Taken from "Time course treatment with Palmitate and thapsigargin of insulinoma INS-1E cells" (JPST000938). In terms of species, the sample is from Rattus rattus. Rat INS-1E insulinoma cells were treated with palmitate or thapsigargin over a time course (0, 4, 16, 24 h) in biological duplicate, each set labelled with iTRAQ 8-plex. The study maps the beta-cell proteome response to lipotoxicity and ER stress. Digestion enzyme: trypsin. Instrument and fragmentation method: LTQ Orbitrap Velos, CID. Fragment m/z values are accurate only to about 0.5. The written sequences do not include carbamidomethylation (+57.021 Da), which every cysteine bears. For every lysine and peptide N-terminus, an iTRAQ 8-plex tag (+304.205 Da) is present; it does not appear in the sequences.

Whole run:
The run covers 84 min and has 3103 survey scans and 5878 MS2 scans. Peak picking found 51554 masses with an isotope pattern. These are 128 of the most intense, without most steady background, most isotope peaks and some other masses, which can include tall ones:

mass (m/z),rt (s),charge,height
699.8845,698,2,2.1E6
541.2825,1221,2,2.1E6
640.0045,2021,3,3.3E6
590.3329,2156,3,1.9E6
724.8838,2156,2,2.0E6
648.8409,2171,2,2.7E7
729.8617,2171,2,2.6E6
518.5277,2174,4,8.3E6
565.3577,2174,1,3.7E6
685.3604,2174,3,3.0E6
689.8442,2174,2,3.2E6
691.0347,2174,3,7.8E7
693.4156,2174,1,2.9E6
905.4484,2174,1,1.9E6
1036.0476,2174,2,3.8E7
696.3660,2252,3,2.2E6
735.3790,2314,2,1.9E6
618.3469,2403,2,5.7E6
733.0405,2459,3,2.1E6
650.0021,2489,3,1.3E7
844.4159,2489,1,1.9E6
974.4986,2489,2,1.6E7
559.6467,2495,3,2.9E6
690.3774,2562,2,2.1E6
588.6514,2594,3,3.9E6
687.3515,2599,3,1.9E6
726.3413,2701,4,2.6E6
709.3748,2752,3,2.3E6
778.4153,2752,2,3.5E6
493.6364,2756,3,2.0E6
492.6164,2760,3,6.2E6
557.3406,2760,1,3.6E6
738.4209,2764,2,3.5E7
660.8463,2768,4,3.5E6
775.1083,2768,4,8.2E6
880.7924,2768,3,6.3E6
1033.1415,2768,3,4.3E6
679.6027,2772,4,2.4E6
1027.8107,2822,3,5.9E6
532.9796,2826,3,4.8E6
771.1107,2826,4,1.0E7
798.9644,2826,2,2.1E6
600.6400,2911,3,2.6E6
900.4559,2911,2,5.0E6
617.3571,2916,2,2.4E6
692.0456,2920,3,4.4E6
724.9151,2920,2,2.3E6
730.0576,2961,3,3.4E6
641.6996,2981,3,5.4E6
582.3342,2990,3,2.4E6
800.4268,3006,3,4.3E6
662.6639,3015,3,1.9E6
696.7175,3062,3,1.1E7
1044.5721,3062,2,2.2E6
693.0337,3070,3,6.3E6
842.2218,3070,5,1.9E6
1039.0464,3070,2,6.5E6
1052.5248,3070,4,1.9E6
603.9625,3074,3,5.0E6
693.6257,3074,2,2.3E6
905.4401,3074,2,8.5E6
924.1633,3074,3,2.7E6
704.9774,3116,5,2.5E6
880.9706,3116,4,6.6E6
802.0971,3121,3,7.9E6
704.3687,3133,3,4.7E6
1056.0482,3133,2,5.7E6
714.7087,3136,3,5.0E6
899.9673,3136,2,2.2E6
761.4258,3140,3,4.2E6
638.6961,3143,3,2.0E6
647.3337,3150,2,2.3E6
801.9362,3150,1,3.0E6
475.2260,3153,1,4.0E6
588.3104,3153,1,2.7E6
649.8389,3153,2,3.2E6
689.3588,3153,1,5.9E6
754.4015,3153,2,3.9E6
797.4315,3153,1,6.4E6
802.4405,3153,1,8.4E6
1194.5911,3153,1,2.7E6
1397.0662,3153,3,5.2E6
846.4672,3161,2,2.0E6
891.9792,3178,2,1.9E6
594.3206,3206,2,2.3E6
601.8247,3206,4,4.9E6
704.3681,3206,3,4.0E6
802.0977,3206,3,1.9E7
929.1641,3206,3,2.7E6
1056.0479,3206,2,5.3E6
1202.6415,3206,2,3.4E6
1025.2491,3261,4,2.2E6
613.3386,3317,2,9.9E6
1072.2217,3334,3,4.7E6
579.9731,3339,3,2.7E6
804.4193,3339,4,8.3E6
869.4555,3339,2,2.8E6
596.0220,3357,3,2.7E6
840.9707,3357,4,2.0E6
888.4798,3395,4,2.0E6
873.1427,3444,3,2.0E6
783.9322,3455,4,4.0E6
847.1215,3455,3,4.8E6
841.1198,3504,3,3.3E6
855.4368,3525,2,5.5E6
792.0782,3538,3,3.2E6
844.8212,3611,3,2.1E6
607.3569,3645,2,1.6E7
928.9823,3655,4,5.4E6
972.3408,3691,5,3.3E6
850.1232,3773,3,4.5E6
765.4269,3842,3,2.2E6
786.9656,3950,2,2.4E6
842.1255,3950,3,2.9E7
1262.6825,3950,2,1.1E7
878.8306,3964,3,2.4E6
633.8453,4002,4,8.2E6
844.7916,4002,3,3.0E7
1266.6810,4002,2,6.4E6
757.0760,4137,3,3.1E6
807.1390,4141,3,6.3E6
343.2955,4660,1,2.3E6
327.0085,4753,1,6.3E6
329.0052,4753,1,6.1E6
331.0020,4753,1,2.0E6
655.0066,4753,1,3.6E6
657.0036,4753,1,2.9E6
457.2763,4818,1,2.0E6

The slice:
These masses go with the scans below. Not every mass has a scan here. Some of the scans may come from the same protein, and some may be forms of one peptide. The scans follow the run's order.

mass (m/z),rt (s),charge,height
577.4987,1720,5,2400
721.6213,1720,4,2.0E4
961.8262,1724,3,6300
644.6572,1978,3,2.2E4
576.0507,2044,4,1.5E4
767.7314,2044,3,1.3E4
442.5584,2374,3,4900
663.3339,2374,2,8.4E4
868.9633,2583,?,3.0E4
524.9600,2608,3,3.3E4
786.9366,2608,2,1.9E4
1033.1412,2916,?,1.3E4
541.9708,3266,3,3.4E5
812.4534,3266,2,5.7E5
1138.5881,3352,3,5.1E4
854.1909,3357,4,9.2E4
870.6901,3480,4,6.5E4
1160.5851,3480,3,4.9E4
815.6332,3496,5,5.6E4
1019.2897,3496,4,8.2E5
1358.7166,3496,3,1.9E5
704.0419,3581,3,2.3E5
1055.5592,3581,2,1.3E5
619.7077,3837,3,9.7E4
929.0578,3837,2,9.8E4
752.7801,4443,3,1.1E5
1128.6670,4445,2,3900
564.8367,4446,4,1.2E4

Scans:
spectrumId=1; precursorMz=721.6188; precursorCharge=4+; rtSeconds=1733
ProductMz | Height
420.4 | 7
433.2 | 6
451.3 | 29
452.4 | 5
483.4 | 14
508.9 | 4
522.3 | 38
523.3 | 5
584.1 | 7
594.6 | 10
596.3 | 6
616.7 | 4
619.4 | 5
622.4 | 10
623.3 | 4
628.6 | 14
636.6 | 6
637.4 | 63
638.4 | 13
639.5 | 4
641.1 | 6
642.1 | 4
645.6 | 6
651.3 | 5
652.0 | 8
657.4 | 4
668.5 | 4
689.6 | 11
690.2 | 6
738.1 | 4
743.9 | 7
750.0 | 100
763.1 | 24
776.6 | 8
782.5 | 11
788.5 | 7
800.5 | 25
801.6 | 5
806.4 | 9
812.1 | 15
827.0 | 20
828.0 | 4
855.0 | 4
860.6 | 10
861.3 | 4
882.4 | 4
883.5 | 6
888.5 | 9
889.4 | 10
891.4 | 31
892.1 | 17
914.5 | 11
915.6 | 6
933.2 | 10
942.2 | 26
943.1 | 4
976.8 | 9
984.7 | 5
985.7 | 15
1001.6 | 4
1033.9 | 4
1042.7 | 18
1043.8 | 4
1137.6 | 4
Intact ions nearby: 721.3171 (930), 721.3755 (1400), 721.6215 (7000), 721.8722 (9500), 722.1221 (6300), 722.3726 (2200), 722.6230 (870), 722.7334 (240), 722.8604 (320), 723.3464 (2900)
Shortlist:
* DKISDNNEQETSNYDAK: 0.90
From: General transcription factor IIIC subunit 3 (Gtf3c3, D4A7Q9, Rattus norvegicus)
Identified fragments:
420.4: b1
451.3: y1
452.4: y1 M+1
483.4: b3++
522.3: y2
523.3: y2 M+1
619.4: y3-H2O
637.4: y3
638.4: y3 M+1
763.1: b8++
782.5: y4-H2O
800.5: y4
801.6: y4 M+1
827.0: b9++
891.4: b10++
914.5: y5
915.6: y5 M+1
933.2: b11-H2O++
942.2: b11++
985.7: b12++
1001.6: y6
1042.7: b13++

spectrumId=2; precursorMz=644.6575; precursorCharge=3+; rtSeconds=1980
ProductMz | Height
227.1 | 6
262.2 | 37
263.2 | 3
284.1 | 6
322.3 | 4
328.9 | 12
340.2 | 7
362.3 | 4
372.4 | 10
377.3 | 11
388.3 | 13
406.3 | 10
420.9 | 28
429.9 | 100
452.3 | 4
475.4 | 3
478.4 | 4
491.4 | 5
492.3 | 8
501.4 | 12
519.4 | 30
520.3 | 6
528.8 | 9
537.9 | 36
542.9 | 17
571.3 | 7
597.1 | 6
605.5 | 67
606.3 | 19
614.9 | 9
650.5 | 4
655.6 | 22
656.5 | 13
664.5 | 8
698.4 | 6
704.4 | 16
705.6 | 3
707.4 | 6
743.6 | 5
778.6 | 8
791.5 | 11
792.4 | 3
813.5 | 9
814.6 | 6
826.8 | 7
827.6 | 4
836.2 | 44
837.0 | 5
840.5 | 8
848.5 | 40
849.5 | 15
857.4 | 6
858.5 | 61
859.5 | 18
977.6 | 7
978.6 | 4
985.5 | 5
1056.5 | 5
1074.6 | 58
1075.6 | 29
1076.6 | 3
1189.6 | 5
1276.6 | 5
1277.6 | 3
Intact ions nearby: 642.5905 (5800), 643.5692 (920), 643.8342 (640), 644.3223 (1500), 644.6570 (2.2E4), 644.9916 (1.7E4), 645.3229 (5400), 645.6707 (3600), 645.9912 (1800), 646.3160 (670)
Shortlist:
* TLHSDPEGSVIDDSR: 0.99
From: AH receptor-interacting protein (Aip, Q5FWY5, Rattus norvegicus)
Identified fragments:
262.2: y2
328.9: b3++
372.4: b4++
377.3: y3
406.3: b1
429.9: b5++
478.4: b6++
491.4: a2
492.3: y4
501.4: b2-H2O
519.4: b2
520.3: b2 M+1
528.8: y10-H2O++
537.9: y10++
542.9: b7++
571.3: b8++
605.5: y5
614.9: b9++
655.6: b10-H2O++
664.5: b10++
698.4: y13-H2O++
704.4: y6
705.6: y6 M+1
707.4: y13++
743.6: b4
778.6: b12++
791.5: y7
792.4: y7 M+1
836.2: b13++
840.5: b5-H2O
848.5: y8
849.5: y8 M+1
858.5: b5
859.5: b5 M+1
977.6: y9
978.6: y9 M+1
1056.5: y10-H2O
1074.6: y10
1075.6: y10 M+1
1189.6: y11
1276.6: y12
1277.6: y12 M+1

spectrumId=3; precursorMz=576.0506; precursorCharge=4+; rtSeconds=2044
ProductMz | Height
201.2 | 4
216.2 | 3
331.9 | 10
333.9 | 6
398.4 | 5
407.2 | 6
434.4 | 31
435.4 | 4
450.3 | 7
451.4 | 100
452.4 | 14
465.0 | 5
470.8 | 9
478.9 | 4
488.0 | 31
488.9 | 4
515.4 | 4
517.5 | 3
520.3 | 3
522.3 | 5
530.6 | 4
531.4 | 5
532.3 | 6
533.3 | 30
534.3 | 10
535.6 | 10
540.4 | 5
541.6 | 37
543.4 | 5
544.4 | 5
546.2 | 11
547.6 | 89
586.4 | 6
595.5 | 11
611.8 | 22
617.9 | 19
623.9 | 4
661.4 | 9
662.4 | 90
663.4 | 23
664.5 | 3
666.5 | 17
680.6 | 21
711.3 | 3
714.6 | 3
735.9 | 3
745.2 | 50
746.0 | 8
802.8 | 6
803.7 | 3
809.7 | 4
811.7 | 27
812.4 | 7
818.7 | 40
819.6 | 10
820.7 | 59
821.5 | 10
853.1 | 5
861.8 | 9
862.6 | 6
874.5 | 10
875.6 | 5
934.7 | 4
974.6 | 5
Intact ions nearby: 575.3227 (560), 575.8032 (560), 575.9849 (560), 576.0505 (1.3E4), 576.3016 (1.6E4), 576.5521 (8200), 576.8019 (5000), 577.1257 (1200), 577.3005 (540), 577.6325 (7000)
Shortlist:
* EVEPDTRDLEM(+15.99)SQK: 0.99
From: Cell division cycle associated 5 (Cdca5, A0ABK0L4M5, Rattus norvegicus)
Identified fragments:
331.9: b3++
434.4: b1
435.4: b1 M+1
451.4: y1
452.4: y1 M+1
533.3: b2
534.3: b2 M+1
547.6: y11+++
623.9: b8++
662.4: b3
663.4: b3 M+1
666.5: y3
680.6: b9++
714.6: y9++
745.2: b10++
811.7: y11-H2O++
818.7: b11++
820.7: y11++
861.8: b12++
874.5: b5
875.6: b5 M+1
934.7: y13++

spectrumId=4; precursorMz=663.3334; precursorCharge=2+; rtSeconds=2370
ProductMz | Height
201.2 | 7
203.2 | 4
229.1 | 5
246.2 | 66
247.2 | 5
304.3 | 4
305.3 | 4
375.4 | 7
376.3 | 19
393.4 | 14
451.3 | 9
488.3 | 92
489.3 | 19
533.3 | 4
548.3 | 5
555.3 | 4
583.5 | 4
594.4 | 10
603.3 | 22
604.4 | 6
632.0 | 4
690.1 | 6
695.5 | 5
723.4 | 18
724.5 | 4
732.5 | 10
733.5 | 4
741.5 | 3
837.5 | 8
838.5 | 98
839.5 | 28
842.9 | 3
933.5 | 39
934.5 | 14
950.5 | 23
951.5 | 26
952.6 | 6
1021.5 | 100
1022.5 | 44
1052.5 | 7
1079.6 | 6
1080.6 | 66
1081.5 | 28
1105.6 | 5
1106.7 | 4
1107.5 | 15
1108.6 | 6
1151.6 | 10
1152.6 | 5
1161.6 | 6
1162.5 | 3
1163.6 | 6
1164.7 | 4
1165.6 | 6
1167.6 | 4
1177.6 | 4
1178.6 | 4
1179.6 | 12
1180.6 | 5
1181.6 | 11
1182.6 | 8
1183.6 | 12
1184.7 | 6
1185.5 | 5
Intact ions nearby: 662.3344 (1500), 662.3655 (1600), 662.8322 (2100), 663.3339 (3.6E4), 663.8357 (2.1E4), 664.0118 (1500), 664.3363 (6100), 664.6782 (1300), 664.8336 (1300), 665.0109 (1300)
Shortlist:
* AW(+31.99)EDLEAR: 0.90
From: Centrosomal protein 170B (Cep170b, D4A1G8, Rattus norvegicus)
Identified fragments:
229.1: y2-NH3
246.2: y2
375.4: y3
376.3: b1
488.3: y4
489.3: y4 M+1
594.4: b2
603.3: y5
604.4: y5 M+1
695.5: a3
723.4: b3
724.5: b3 M+1
732.5: y6
733.5: y6 M+1
838.5: b4
839.5: b4 M+1
933.5: b5-H2O
934.5: b5-H2O M+1
950.5: y7
951.5: b5
952.6: b5 M+1
1080.6: b6
1081.5: b6 M+1
1151.6: b7
1152.6: b7 M+1

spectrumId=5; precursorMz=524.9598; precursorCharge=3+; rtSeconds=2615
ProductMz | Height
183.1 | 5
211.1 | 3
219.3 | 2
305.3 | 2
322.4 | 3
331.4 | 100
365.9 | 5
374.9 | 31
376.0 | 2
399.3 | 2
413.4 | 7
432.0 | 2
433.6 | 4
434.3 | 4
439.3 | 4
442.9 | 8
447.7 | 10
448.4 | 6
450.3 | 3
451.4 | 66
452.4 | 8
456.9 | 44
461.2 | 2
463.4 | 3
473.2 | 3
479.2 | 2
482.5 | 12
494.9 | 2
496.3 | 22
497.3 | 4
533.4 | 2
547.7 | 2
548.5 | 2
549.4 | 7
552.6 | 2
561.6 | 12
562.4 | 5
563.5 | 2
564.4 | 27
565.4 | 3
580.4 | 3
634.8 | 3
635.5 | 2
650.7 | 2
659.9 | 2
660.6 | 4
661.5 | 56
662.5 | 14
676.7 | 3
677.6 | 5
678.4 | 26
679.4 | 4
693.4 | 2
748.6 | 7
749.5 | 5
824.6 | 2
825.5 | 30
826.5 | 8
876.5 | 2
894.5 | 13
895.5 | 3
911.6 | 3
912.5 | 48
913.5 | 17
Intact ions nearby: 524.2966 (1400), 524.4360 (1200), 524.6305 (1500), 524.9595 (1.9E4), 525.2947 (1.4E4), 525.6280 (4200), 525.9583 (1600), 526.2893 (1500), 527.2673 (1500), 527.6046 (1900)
Shortlist:
* EDEFSPLK: 0.99
From: UDP-N-acetylglucosamine pyrophosphorylase 1 (Uap1, D3ZF39, Rattus norvegicus)
Identified fragments:
331.4: y3++
374.9: y4++
413.4: b4++
451.4: y1
452.4: y1 M+1
456.9: b5++
496.3: b6-H2O++
549.4: b2
561.6: y7-H2O++ or b7++
564.4: y2
565.4: y2 M+1
661.5: y3
662.5: y3 M+1
678.4: b3
679.4: b3 M+1
748.6: y4
825.5: b4
826.5: b4 M+1
894.5: b5-H2O
895.5: b5-H2O M+1
912.5: b5
913.5: b5 M+1

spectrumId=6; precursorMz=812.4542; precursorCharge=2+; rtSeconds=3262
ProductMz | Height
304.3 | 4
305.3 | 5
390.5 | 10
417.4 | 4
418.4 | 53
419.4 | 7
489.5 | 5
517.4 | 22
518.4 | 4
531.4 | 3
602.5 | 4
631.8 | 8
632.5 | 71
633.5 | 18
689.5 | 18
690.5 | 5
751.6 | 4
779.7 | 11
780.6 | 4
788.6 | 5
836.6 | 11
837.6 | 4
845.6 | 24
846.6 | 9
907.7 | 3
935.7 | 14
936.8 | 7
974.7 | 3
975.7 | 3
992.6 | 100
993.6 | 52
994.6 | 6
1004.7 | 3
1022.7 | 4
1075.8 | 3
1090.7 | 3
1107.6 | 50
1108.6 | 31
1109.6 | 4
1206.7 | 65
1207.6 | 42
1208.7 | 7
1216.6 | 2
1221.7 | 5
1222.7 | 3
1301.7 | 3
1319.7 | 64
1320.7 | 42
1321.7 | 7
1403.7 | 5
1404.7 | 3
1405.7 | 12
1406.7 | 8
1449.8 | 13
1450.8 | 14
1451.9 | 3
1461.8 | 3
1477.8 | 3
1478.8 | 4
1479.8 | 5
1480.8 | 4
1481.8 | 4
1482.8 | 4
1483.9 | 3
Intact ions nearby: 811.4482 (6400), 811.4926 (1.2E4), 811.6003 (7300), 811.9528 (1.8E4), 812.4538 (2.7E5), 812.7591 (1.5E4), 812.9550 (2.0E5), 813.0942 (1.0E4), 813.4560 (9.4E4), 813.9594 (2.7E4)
Shortlist:
* LVDFGVSAQLDR: 0.99
From: non-specific serine/threonine protein kinase (Mink1, F1LN69, Rattus norvegicus)
Identified fragments:
390.5: a1
418.4: b1
419.4: b1 M+1
489.5: a2
517.4: b2
518.4: b2 M+1
531.4: y4
602.5: y5
632.5: b3
633.5: b3 M+1
689.5: y6
690.5: y6 M+1
751.6: a4
779.7: b4
780.6: b4 M+1
788.6: y7
836.6: b5
837.6: b5 M+1
845.6: y8
846.6: y8 M+1
907.7: a6
935.7: b6
936.8: b6 M+1
974.7: y9-H2O
975.7: y9-NH3
992.6: y9
993.6: y9 M+1
1004.7: b7-H2O
1022.7: b7
1075.8: b8-H2O
1090.7: y10-NH3
1107.6: y10
1108.6: y10 M+1
1206.7: y11
1207.6: y11 M+1
1221.7: b9
1222.7: b9 M+1
1449.8: b11
1450.8: b11 M+1

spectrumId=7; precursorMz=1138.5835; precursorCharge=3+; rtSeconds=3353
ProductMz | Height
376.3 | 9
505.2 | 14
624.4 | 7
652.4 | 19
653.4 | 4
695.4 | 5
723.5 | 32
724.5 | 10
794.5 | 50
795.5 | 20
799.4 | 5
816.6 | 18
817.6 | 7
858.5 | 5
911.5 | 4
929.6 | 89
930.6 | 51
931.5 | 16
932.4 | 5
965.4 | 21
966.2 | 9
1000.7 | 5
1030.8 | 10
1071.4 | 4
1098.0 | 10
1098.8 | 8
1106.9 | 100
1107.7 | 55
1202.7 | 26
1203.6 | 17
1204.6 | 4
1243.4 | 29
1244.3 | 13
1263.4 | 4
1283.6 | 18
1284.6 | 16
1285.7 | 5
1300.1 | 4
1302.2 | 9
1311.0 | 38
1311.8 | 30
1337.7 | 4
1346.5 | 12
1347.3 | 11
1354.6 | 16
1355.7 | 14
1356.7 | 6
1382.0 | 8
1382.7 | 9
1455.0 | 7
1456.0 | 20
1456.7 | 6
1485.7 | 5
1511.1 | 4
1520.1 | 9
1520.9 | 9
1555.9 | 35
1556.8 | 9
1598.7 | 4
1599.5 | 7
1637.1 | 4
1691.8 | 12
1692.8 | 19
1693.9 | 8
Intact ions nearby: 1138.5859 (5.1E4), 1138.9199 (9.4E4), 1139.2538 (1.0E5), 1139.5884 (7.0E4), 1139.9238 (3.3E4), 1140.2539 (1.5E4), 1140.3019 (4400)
Shortlist:
* AEFAAPPVDAPDRGYVVPNVDLPPLCSSR: 0.90
From: Exosome complex component RRP43 (Exosc8, A6JVC8, Rattus norvegicus)
Identified fragments:
376.3: b1
505.2: b2
624.4: a3
652.4: b3
653.4: b3 M+1
695.4: a4
723.5: b4
724.5: b4 M+1
794.5: b5
795.5: b5 M+1
799.4: y7-NH3
816.6: y7
817.6: y7 M+1
858.5: y15++
911.5: y8-H2O
929.6: y8
930.6: y8 M+1
965.4: y17++
1030.8: b17++
1071.4: y19++
1106.9: y20++
1202.7: b9
1203.6: b9 M+1
1243.4: b21++
1311.0: y24++
1346.5: y25++
1354.6: y12
1355.7: y12 M+1
1382.0: y26++
1485.7: b12
1520.1: y28++

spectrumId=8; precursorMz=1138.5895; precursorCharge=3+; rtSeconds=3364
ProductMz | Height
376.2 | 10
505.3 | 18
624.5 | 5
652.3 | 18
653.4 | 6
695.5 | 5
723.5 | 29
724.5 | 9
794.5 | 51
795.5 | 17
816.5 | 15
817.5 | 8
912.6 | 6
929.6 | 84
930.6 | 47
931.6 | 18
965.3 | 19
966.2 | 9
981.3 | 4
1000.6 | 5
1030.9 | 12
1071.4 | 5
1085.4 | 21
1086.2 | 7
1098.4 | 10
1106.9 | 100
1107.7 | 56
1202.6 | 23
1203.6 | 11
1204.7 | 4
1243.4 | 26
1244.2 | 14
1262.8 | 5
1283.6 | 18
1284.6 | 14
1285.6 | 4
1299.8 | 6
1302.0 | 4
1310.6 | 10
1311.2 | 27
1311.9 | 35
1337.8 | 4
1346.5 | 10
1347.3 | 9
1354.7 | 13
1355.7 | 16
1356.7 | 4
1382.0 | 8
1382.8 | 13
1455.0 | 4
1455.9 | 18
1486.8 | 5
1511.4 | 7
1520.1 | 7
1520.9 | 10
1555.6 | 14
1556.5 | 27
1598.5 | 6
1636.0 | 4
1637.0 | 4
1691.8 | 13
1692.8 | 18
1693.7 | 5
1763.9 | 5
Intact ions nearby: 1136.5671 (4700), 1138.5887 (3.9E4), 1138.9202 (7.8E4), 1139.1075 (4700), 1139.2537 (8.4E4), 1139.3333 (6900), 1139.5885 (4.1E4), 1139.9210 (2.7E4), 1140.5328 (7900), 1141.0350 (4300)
The same precursor as scan 7 and at about the same time. Recurring here: that scan's y12, y17++, y19++, y20++, y24++, y25++, y26++ and y28++.
Shortlist:
* AEFAAPPVDAPDRGYVVPNVDLPPLCSSR: 0.90
From: Exosome complex component RRP43 (Exosc8, A6JVC8, Rattus norvegicus)
Identified fragments:
376.2: b1
505.3: b2
624.5: a3
652.3: b3
653.4: b3 M+1
695.5: a4
723.5: b4
724.5: b4 M+1
794.5: b5
795.5: b5 M+1
816.5: y7
817.5: y7 M+1
912.6: y8-NH3
929.6: y8
930.6: y8 M+1
965.3: y17++
981.3: b16++
1030.9: b17++
1071.4: y19++
1106.9: y20++
1202.6: b9
1203.6: b9 M+1
1243.4: b21++
1299.8: b22++
1310.6: y24++
1346.5: y25++
1354.7: y12
1382.0: y26++
1520.1: y28++

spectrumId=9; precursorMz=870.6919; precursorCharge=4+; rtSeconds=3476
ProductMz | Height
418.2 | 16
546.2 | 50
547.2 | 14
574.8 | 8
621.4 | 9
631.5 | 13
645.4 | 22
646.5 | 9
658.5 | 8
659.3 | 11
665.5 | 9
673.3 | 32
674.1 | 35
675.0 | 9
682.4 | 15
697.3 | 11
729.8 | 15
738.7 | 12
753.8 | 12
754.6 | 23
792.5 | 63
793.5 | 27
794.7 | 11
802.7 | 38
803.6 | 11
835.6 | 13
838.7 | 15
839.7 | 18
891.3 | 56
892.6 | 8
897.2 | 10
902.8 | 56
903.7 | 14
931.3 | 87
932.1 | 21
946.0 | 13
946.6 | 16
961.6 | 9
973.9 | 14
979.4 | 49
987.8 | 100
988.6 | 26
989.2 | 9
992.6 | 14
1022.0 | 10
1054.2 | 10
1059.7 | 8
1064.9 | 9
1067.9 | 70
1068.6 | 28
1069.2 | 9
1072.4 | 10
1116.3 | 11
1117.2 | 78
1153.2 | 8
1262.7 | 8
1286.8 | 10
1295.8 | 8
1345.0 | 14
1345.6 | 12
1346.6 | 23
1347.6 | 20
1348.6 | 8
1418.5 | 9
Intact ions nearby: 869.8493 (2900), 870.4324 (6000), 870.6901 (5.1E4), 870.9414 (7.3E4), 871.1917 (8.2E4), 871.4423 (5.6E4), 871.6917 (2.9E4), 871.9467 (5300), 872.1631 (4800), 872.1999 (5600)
Shortlist:
* LSHLDYDITLQEAGLCPQETVFVQERN: 0.99
From: UBX domain-containing protein 7 (Ubxn7, A6IRS3, Rattus norvegicus)
Identified fragments:
418.2: y3 or b1
546.2: y4
547.2: y4 M+1
574.8: b7++
631.5: b8++
645.4: y5
646.5: y5 M+1
674.1: y11++
738.7: b10++
753.8: y12++
792.5: y6
793.5: y6 M+1
802.7: b11++
891.3: y7
902.8: b13++
931.3: b14++
987.8: b15++
992.6: y8 or y25+++
1059.7: y18++
1067.9: b16++
1116.3: b17++
1345.0: b21++
1346.6: y11
1347.6: y11 M+1
1418.5: b22++

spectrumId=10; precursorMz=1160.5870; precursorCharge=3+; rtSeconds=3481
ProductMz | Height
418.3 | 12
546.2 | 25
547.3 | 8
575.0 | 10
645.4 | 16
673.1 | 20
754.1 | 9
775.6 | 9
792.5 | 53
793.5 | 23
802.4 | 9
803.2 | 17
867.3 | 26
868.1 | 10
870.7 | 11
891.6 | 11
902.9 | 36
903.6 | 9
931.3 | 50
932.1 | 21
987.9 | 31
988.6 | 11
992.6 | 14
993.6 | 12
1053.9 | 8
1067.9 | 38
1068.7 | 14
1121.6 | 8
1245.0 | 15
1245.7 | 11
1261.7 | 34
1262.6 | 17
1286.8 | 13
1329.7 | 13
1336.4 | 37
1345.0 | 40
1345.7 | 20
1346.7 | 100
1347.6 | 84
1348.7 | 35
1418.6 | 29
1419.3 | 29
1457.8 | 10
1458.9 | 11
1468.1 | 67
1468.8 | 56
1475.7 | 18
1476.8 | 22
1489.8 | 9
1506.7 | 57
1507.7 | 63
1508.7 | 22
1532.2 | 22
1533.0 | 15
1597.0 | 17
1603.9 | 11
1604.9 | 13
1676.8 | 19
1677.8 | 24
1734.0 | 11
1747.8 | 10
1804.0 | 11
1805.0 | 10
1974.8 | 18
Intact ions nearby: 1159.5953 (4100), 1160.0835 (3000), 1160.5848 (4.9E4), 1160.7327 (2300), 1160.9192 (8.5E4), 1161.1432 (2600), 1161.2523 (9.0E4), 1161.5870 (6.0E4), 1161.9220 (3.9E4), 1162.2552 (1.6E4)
The same neutral mass as scan 9, in a different charge state and at about the same time. Recurring here: that scan's b21++, b22++, y4, y5, y6, y7, y11 and y12++.
Shortlist:
* LSHLDYDITLQEAGLCPQETVFVQERN: 0.99
From: UBX domain-containing protein 7 (Ubxn7, A6IRS3, Rattus norvegicus)
Identified fragments:
418.3: b1 or y3
546.2: y4
547.3: y4 M+1
575.0: b7++
645.4: y5
754.1: y12++
792.5: y6
793.5: y6 M+1
802.4: b11++ or y13-NH3++
867.3: b12++
891.6: y7
902.9: b13++
931.3: b14++
987.9: b15++
992.6: y8 or y25+++
1067.9: b16++
1121.6: y9
1245.0: b19++
1261.7: b8
1262.6: b8 M+1
1329.7: y11-NH3
1345.0: b21++
1346.7: y11
1347.6: y11 M+1
1418.6: b22++
1457.8: b10-H2O
1458.9: b23-H2O++
1468.1: b23++
1475.7: b10
1506.7: y12
1507.7: y12 M+1
1603.9: b11
1604.9: b11 M+1
1676.8: y14
1677.8: y14 M+1
1747.8: y15
1804.0: b13
1805.0: b13 M+1

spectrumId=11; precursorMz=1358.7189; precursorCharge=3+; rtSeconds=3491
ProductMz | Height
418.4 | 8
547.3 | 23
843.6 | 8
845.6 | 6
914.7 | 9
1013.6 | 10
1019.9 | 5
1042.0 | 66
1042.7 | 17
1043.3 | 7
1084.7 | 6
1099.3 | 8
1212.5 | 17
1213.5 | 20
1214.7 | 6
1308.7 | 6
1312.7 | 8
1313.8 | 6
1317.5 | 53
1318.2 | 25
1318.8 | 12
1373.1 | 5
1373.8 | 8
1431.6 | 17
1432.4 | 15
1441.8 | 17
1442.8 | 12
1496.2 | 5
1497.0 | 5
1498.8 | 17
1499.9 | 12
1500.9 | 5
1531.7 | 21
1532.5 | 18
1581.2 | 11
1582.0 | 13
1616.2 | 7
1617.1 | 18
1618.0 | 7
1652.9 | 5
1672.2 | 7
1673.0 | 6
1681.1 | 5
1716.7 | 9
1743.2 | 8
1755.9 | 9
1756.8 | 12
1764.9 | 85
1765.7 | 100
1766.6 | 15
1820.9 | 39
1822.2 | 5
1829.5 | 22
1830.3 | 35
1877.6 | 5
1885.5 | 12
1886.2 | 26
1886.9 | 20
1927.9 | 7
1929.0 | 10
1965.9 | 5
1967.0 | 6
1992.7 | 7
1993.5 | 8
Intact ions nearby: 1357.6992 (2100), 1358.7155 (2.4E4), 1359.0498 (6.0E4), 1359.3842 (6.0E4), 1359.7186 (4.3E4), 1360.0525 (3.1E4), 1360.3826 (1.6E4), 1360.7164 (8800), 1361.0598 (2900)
Shortlist:
* IEPAQAVAEVEPLPEDYYTRPVNLTEVTTLQQR: 0.99
From: Dynactin subunit 4 (Dctn4, Q9QUR2, Rattus norvegicus)
Identified fragments:
418.4: b1
547.3: b2
843.6: b5
845.6: y7
914.7: b6
1013.6: b7
1042.0: y17++
1084.7: b8
1099.3: y18++
1212.5: y20++
1213.5: b9
1214.7: b9 M+1
1312.7: b10
1313.8: b10 M+1
1317.5: y22++
1431.6: y24++
1441.8: b11
1442.8: b11 M+1
1496.2: y25++
1498.8: y13
1499.9: y13 M+1
1531.7: y26++
1581.2: y27++
1616.2: y28++
1755.9: y15
1756.8: b29-H2O++
1764.9: y31++
1765.7: b29++
1877.6: b31-H2O++
1886.9: b31++

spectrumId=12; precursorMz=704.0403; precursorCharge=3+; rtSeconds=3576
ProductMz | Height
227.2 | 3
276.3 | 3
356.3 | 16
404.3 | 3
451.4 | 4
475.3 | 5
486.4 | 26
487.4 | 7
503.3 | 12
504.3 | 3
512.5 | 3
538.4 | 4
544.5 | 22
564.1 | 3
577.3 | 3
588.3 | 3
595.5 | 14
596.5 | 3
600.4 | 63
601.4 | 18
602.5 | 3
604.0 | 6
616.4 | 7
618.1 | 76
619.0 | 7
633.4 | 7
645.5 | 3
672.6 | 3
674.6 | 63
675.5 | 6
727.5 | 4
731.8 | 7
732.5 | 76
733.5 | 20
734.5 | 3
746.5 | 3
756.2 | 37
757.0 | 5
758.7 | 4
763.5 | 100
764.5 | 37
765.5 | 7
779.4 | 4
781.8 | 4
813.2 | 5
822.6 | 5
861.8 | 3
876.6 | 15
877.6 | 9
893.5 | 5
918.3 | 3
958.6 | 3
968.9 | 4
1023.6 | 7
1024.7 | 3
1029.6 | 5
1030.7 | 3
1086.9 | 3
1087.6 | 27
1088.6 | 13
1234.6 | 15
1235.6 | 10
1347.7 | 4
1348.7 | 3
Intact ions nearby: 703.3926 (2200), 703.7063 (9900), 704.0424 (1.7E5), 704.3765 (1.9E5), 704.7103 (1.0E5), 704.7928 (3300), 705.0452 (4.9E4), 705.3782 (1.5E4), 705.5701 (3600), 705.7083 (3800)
Shortlist:
* VNDVPEEFLYNPLTR: 0.99
From: SEC24 homolog B, COPII coat complex component (Sec24b, A0ABK0LR69, Rattus norvegicus)
Identified fragments:
276.3: y2
404.3: b1
486.4: y4
487.4: y4 M+1
503.3: y8-H2O++
512.5: y8++
544.5: b7++
600.4: y5
601.4: y5 M+1
616.4: b3-NH3
618.1: b8++
633.4: b3
674.6: b9++
732.5: b4
733.5: b4 M+1
746.5: y6-NH3
756.2: b10++
763.5: y6
764.5: y6 M+1
813.2: b11++
876.6: y7
877.6: y7 M+1
918.3: b13++
958.6: b6
1023.6: y8
1024.7: y8 M+1
1087.6: b7
1088.6: b7 M+1
1234.6: b8
1235.6: b8 M+1
1347.7: b9
1348.7: b9 M+1

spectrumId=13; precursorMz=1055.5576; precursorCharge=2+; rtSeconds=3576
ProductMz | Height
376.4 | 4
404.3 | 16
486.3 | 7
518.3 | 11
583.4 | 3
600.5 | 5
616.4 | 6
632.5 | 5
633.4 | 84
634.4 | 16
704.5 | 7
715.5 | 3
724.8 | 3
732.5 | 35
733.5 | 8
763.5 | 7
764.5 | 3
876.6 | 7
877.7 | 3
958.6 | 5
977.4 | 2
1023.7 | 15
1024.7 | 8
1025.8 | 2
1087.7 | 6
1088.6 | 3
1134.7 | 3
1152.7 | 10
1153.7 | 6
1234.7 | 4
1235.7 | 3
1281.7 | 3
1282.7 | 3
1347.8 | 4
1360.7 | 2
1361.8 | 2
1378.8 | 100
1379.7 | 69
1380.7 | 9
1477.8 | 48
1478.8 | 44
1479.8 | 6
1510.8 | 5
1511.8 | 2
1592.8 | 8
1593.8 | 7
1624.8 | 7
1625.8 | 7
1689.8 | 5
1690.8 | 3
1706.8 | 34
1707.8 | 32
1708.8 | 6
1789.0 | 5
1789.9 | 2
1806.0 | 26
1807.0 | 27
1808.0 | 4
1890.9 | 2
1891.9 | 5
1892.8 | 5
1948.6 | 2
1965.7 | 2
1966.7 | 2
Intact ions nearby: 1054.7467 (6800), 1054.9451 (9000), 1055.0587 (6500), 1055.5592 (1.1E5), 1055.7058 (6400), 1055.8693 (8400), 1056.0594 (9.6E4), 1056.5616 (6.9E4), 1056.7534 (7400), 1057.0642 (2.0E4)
The same neutral mass as scan 12, at another charge and at about the same time. Recurring here: scan 12's b7, b8, b9, y4, y5, y6, y7 and y8.
Shortlist:
* VNDVPEEFLYNPLTR: 0.99
From: SEC24 homolog B, COPII coat complex component (Sec24b, A0ABK0LR69, Rattus norvegicus)
Identified fragments:
376.4: a1
404.3: b1
486.3: y4
518.3: b2
583.4: y5-NH3
600.5: y5
616.4: b3-NH3
633.4: b3
634.4: b3 M+1
704.5: a4
715.5: b4-NH3
732.5: b4
733.5: b4 M+1
763.5: y6
764.5: y6 M+1
876.6: y7
877.7: y7 M+1
958.6: b6
1023.7: y8
1024.7: y8 M+1
1087.7: b7
1088.6: b7 M+1
1134.7: y9-H2O
1152.7: y9
1153.7: y9 M+1
1234.7: b8
1235.7: b8 M+1
1281.7: y10
1282.7: y10 M+1
1347.8: b9
1360.7: y11-H2O
1378.8: y11
1379.7: y11 M+1
1477.8: y12
1478.8: y12 M+1
1510.8: b10
1511.8: b10 M+1
1592.8: y13
1593.8: y13 M+1
1624.8: b11
1625.8: b11 M+1
1706.8: y14
1707.8: y14 M+1

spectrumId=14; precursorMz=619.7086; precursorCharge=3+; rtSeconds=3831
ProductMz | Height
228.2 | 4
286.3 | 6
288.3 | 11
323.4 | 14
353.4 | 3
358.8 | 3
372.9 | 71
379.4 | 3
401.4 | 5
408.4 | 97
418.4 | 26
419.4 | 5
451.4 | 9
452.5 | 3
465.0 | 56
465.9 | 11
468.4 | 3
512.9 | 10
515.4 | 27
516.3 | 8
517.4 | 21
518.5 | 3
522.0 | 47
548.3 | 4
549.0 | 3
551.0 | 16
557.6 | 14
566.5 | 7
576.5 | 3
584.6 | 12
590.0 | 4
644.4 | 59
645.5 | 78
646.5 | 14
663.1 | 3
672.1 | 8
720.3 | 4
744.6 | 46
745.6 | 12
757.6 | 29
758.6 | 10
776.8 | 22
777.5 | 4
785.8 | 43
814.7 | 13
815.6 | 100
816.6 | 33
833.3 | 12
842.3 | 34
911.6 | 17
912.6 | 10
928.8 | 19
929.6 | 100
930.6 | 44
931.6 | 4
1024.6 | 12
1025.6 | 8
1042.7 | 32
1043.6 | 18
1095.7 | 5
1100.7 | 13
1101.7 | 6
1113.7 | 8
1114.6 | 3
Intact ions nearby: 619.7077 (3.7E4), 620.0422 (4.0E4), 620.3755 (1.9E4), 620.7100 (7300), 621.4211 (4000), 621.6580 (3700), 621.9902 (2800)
Shortlist:
* IVQVALN(+0.98)GLENILR: 0.99
From: Importin subunit alpha-5 (Kpna1, P83953, Rattus norvegicus) (or a close relative)
Identified fragments:
288.3: y2
372.9: b4++
379.4: y6++
401.4: y3
418.4: b1
419.4: b1 M+1
465.0: b6++ or y8++
512.9: y9-H2O++
515.4: y4
516.3: y4 M+1
517.4: b2
518.5: b2 M+1
522.0: y9++
551.0: b8++
557.6: y10++
644.4: y5
645.5: b3
646.5: b3 M+1
663.1: b10-H2O++
672.1: b10++
744.6: b4
745.6: b4 M+1
757.6: y6
758.6: y6 M+1
776.8: b12-H2O++
785.8: b12++
814.7: y7
815.6: b5
816.6: b5 M+1
833.3: b13-H2O++
842.3: b13++
911.6: y8-H2O or b6-NH3
928.8: b6
929.6: y8
930.6: y8 M+1
1024.6: y9-H2O
1042.7: y9
1095.7: y10-H2O
1100.7: b8
1101.7: b8 M+1
1113.7: y10
1114.6: y10 M+1

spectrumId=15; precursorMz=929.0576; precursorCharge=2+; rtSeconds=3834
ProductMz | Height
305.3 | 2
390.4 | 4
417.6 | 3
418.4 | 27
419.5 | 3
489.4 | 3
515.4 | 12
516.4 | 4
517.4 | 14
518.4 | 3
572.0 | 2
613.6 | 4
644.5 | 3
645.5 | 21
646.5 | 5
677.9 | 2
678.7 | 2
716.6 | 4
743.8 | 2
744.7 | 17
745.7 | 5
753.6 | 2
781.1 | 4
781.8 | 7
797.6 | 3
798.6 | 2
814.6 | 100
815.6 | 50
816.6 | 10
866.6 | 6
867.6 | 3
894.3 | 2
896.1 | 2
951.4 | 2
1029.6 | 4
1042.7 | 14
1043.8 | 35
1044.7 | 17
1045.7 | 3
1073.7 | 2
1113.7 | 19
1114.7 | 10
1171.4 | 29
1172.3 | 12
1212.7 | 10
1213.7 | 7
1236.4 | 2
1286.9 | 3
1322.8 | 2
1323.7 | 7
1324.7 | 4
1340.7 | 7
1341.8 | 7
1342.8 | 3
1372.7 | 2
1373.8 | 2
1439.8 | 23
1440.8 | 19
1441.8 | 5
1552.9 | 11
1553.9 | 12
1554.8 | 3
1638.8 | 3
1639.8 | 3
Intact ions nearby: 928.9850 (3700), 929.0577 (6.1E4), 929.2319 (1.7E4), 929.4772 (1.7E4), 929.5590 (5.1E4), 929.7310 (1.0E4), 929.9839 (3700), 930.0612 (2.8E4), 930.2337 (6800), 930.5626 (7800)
The same neutral mass as scan 14, in a different charge state and at about the same time. Recurring here: that scan's b2, b3, b4, y4, y5, y7, y9 and y10.
Shortlist:
* IVQVALN(+0.98)GLENILR: 0.99
From: Importin subunit alpha-5 (Kpna1, P83953, Rattus norvegicus) (or a close relative)
Identified fragments:
390.4: a1
418.4: b1
419.5: b1 M+1
489.4: a2
515.4: y4
516.4: y4 M+1
517.4: b2
518.4: b2 M+1
644.5: y5
645.5: b3
646.5: b3 M+1
716.6: a4
744.7: b4
745.7: b4 M+1
798.6: b5-NH3
814.6: y7
1042.7: y9
1043.8: b7
1044.7: b7 M+1
1113.7: y10
1114.7: y10 M+1
1212.7: y11
1322.8: y12-H2O
1323.7: y12-NH3
1324.7: y12-NH3 M+1
1340.7: y12
1341.8: y12 M+1
1439.8: y13
1440.8: y13 M+1
1552.9: b12-NH3
1553.9: b12-NH3 M+1

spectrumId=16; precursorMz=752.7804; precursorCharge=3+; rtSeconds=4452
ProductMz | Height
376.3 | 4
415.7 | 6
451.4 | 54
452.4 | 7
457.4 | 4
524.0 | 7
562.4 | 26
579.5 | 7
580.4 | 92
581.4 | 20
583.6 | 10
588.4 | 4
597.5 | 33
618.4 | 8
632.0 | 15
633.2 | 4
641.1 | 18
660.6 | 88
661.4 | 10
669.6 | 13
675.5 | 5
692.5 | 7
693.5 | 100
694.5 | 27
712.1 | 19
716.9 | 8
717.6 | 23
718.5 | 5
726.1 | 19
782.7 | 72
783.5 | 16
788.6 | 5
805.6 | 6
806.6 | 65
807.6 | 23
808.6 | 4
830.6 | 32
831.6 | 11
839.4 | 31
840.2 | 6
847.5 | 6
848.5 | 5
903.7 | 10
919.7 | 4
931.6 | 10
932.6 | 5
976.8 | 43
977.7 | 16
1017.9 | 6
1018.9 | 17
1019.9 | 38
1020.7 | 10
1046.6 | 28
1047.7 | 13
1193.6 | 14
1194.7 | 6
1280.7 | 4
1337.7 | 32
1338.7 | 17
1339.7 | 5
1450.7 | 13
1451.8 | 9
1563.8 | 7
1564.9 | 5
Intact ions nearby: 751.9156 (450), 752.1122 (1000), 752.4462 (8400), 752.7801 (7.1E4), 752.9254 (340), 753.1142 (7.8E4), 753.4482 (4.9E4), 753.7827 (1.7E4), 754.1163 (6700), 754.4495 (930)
Shortlist:
* ALEVITDFSGIILEK: 0.99
From: General transcription factor IIIC subunit 3 (Gtf3c3, D4A7Q9, Rattus norvegicus)
Identified fragments:
376.3: b1
451.4: y1
452.4: y1 M+1
562.4: y2-H2O
580.4: y2
581.4: y2 M+1
588.4: b8-H2O++
597.5: b8++
618.4: b3
632.0: b9-H2O++
641.1: b9++
660.6: b10-H2O++
669.6: b10++
675.5: y3-H2O
693.5: y3
694.5: y3 M+1
716.9: b11-H2O++
717.6: b4
718.5: b4 M+1
726.1: b11++
782.7: b12++
788.6: y4-H2O
806.6: y4
807.6: y4 M+1
830.6: b5
831.6: b5 M+1
839.4: b13++
903.7: b14++
919.7: y5
931.6: b6
932.6: b6 M+1
976.8: y6
977.7: y6 M+1
1046.6: b7
1047.7: b7 M+1
1193.6: b8
1194.7: b8 M+1
1280.7: b9
1337.7: b10
1338.7: b10 M+1
1450.7: b11
1451.8: b11 M+1
1563.8: b12
1564.9: b12 M+1

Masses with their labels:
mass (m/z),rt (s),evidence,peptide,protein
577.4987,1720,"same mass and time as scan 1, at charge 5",DKISDNNEQETSNYDAK,Gtf3c3
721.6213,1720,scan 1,DKISDNNEQETSNYDAK,Gtf3c3
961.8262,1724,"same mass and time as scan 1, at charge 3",DKISDNNEQETSNYDAK,Gtf3c3
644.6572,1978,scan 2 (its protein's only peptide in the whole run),TLHSDPEGSVIDDSR,Aip (rests on one peptide)
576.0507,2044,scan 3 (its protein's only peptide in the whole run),EVEPDTRDLEM(+15.99)SQK,Cdca5 (rests on one peptide)
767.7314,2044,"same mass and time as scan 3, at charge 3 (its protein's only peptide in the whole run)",EVEPDTRDLEM(+15.99)SQK,Cdca5 (rests on one peptide)
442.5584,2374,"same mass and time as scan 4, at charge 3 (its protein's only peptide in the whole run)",AW(+31.99)EDLEAR,Cep170b (rests on one peptide)
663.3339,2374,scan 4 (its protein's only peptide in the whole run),AW(+31.99)EDLEAR,Cep170b (rests on one peptide)
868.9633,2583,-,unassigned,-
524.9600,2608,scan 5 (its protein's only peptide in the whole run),EDEFSPLK,Uap1 (rests on one peptide)
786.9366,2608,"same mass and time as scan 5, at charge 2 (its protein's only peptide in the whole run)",EDEFSPLK,Uap1 (rests on one peptide)
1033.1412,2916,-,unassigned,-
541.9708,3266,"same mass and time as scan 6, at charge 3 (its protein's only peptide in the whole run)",LVDFGVSAQLDR,Mink1 (rests on one peptide)
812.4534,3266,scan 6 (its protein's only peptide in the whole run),LVDFGVSAQLDR,Mink1 (rests on one peptide)
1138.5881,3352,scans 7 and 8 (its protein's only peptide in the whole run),AEFAAPPVDAPDRGYVVPNVDLPPLCSSR,Exosc8 (rests on one peptide)
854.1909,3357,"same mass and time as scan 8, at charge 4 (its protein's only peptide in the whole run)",AEFAAPPVDAPDRGYVVPNVDLPPLCSSR,Exosc8 (rests on one peptide)
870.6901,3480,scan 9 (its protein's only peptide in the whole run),LSHLDYDITLQEAGLCPQETVFVQERN,Ubxn7 (rests on one peptide)
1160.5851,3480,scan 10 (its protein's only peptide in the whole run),LSHLDYDITLQEAGLCPQETVFVQERN,Ubxn7 (rests on one peptide)
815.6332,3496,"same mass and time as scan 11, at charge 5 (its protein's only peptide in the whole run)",IEPAQAVAEVEPLPEDYYTRPVNLTEVTTLQQR,Dctn4 (rests on one peptide)
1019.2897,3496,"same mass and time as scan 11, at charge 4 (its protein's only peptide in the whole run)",IEPAQAVAEVEPLPEDYYTRPVNLTEVTTLQQR,Dctn4 (rests on one peptide)
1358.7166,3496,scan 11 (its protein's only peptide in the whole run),IEPAQAVAEVEPLPEDYYTRPVNLTEVTTLQQR,Dctn4 (rests on one peptide)
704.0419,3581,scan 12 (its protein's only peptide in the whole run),VNDVPEEFLYNPLTR,Sec24b (rests on one peptide)
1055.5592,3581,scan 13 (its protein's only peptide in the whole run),VNDVPEEFLYNPLTR,Sec24b (rests on one peptide)
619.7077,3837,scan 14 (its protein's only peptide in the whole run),IVQVALN(+0.98)GLENILR,Kpna1 (or a close relative) (rests on one peptide)
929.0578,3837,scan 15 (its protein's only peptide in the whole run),IVQVALN(+0.98)GLENILR,Kpna1 (or a close relative) (rests on one peptide)
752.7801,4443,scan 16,ALEVITDFSGIILEK,Gtf3c3
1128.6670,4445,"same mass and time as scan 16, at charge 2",ALEVITDFSGIILEK,Gtf3c3
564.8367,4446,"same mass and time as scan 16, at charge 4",ALEVITDFSGIILEK,Gtf3c3

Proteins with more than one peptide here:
- Scans 1 and 16: 2 peptides of General transcription factor IIIC subunit 3 (Gtf3c3, D4A7Q9, Rattus norvegicus). These scans cover residues 342-356 and 591-607 of its 883 residues.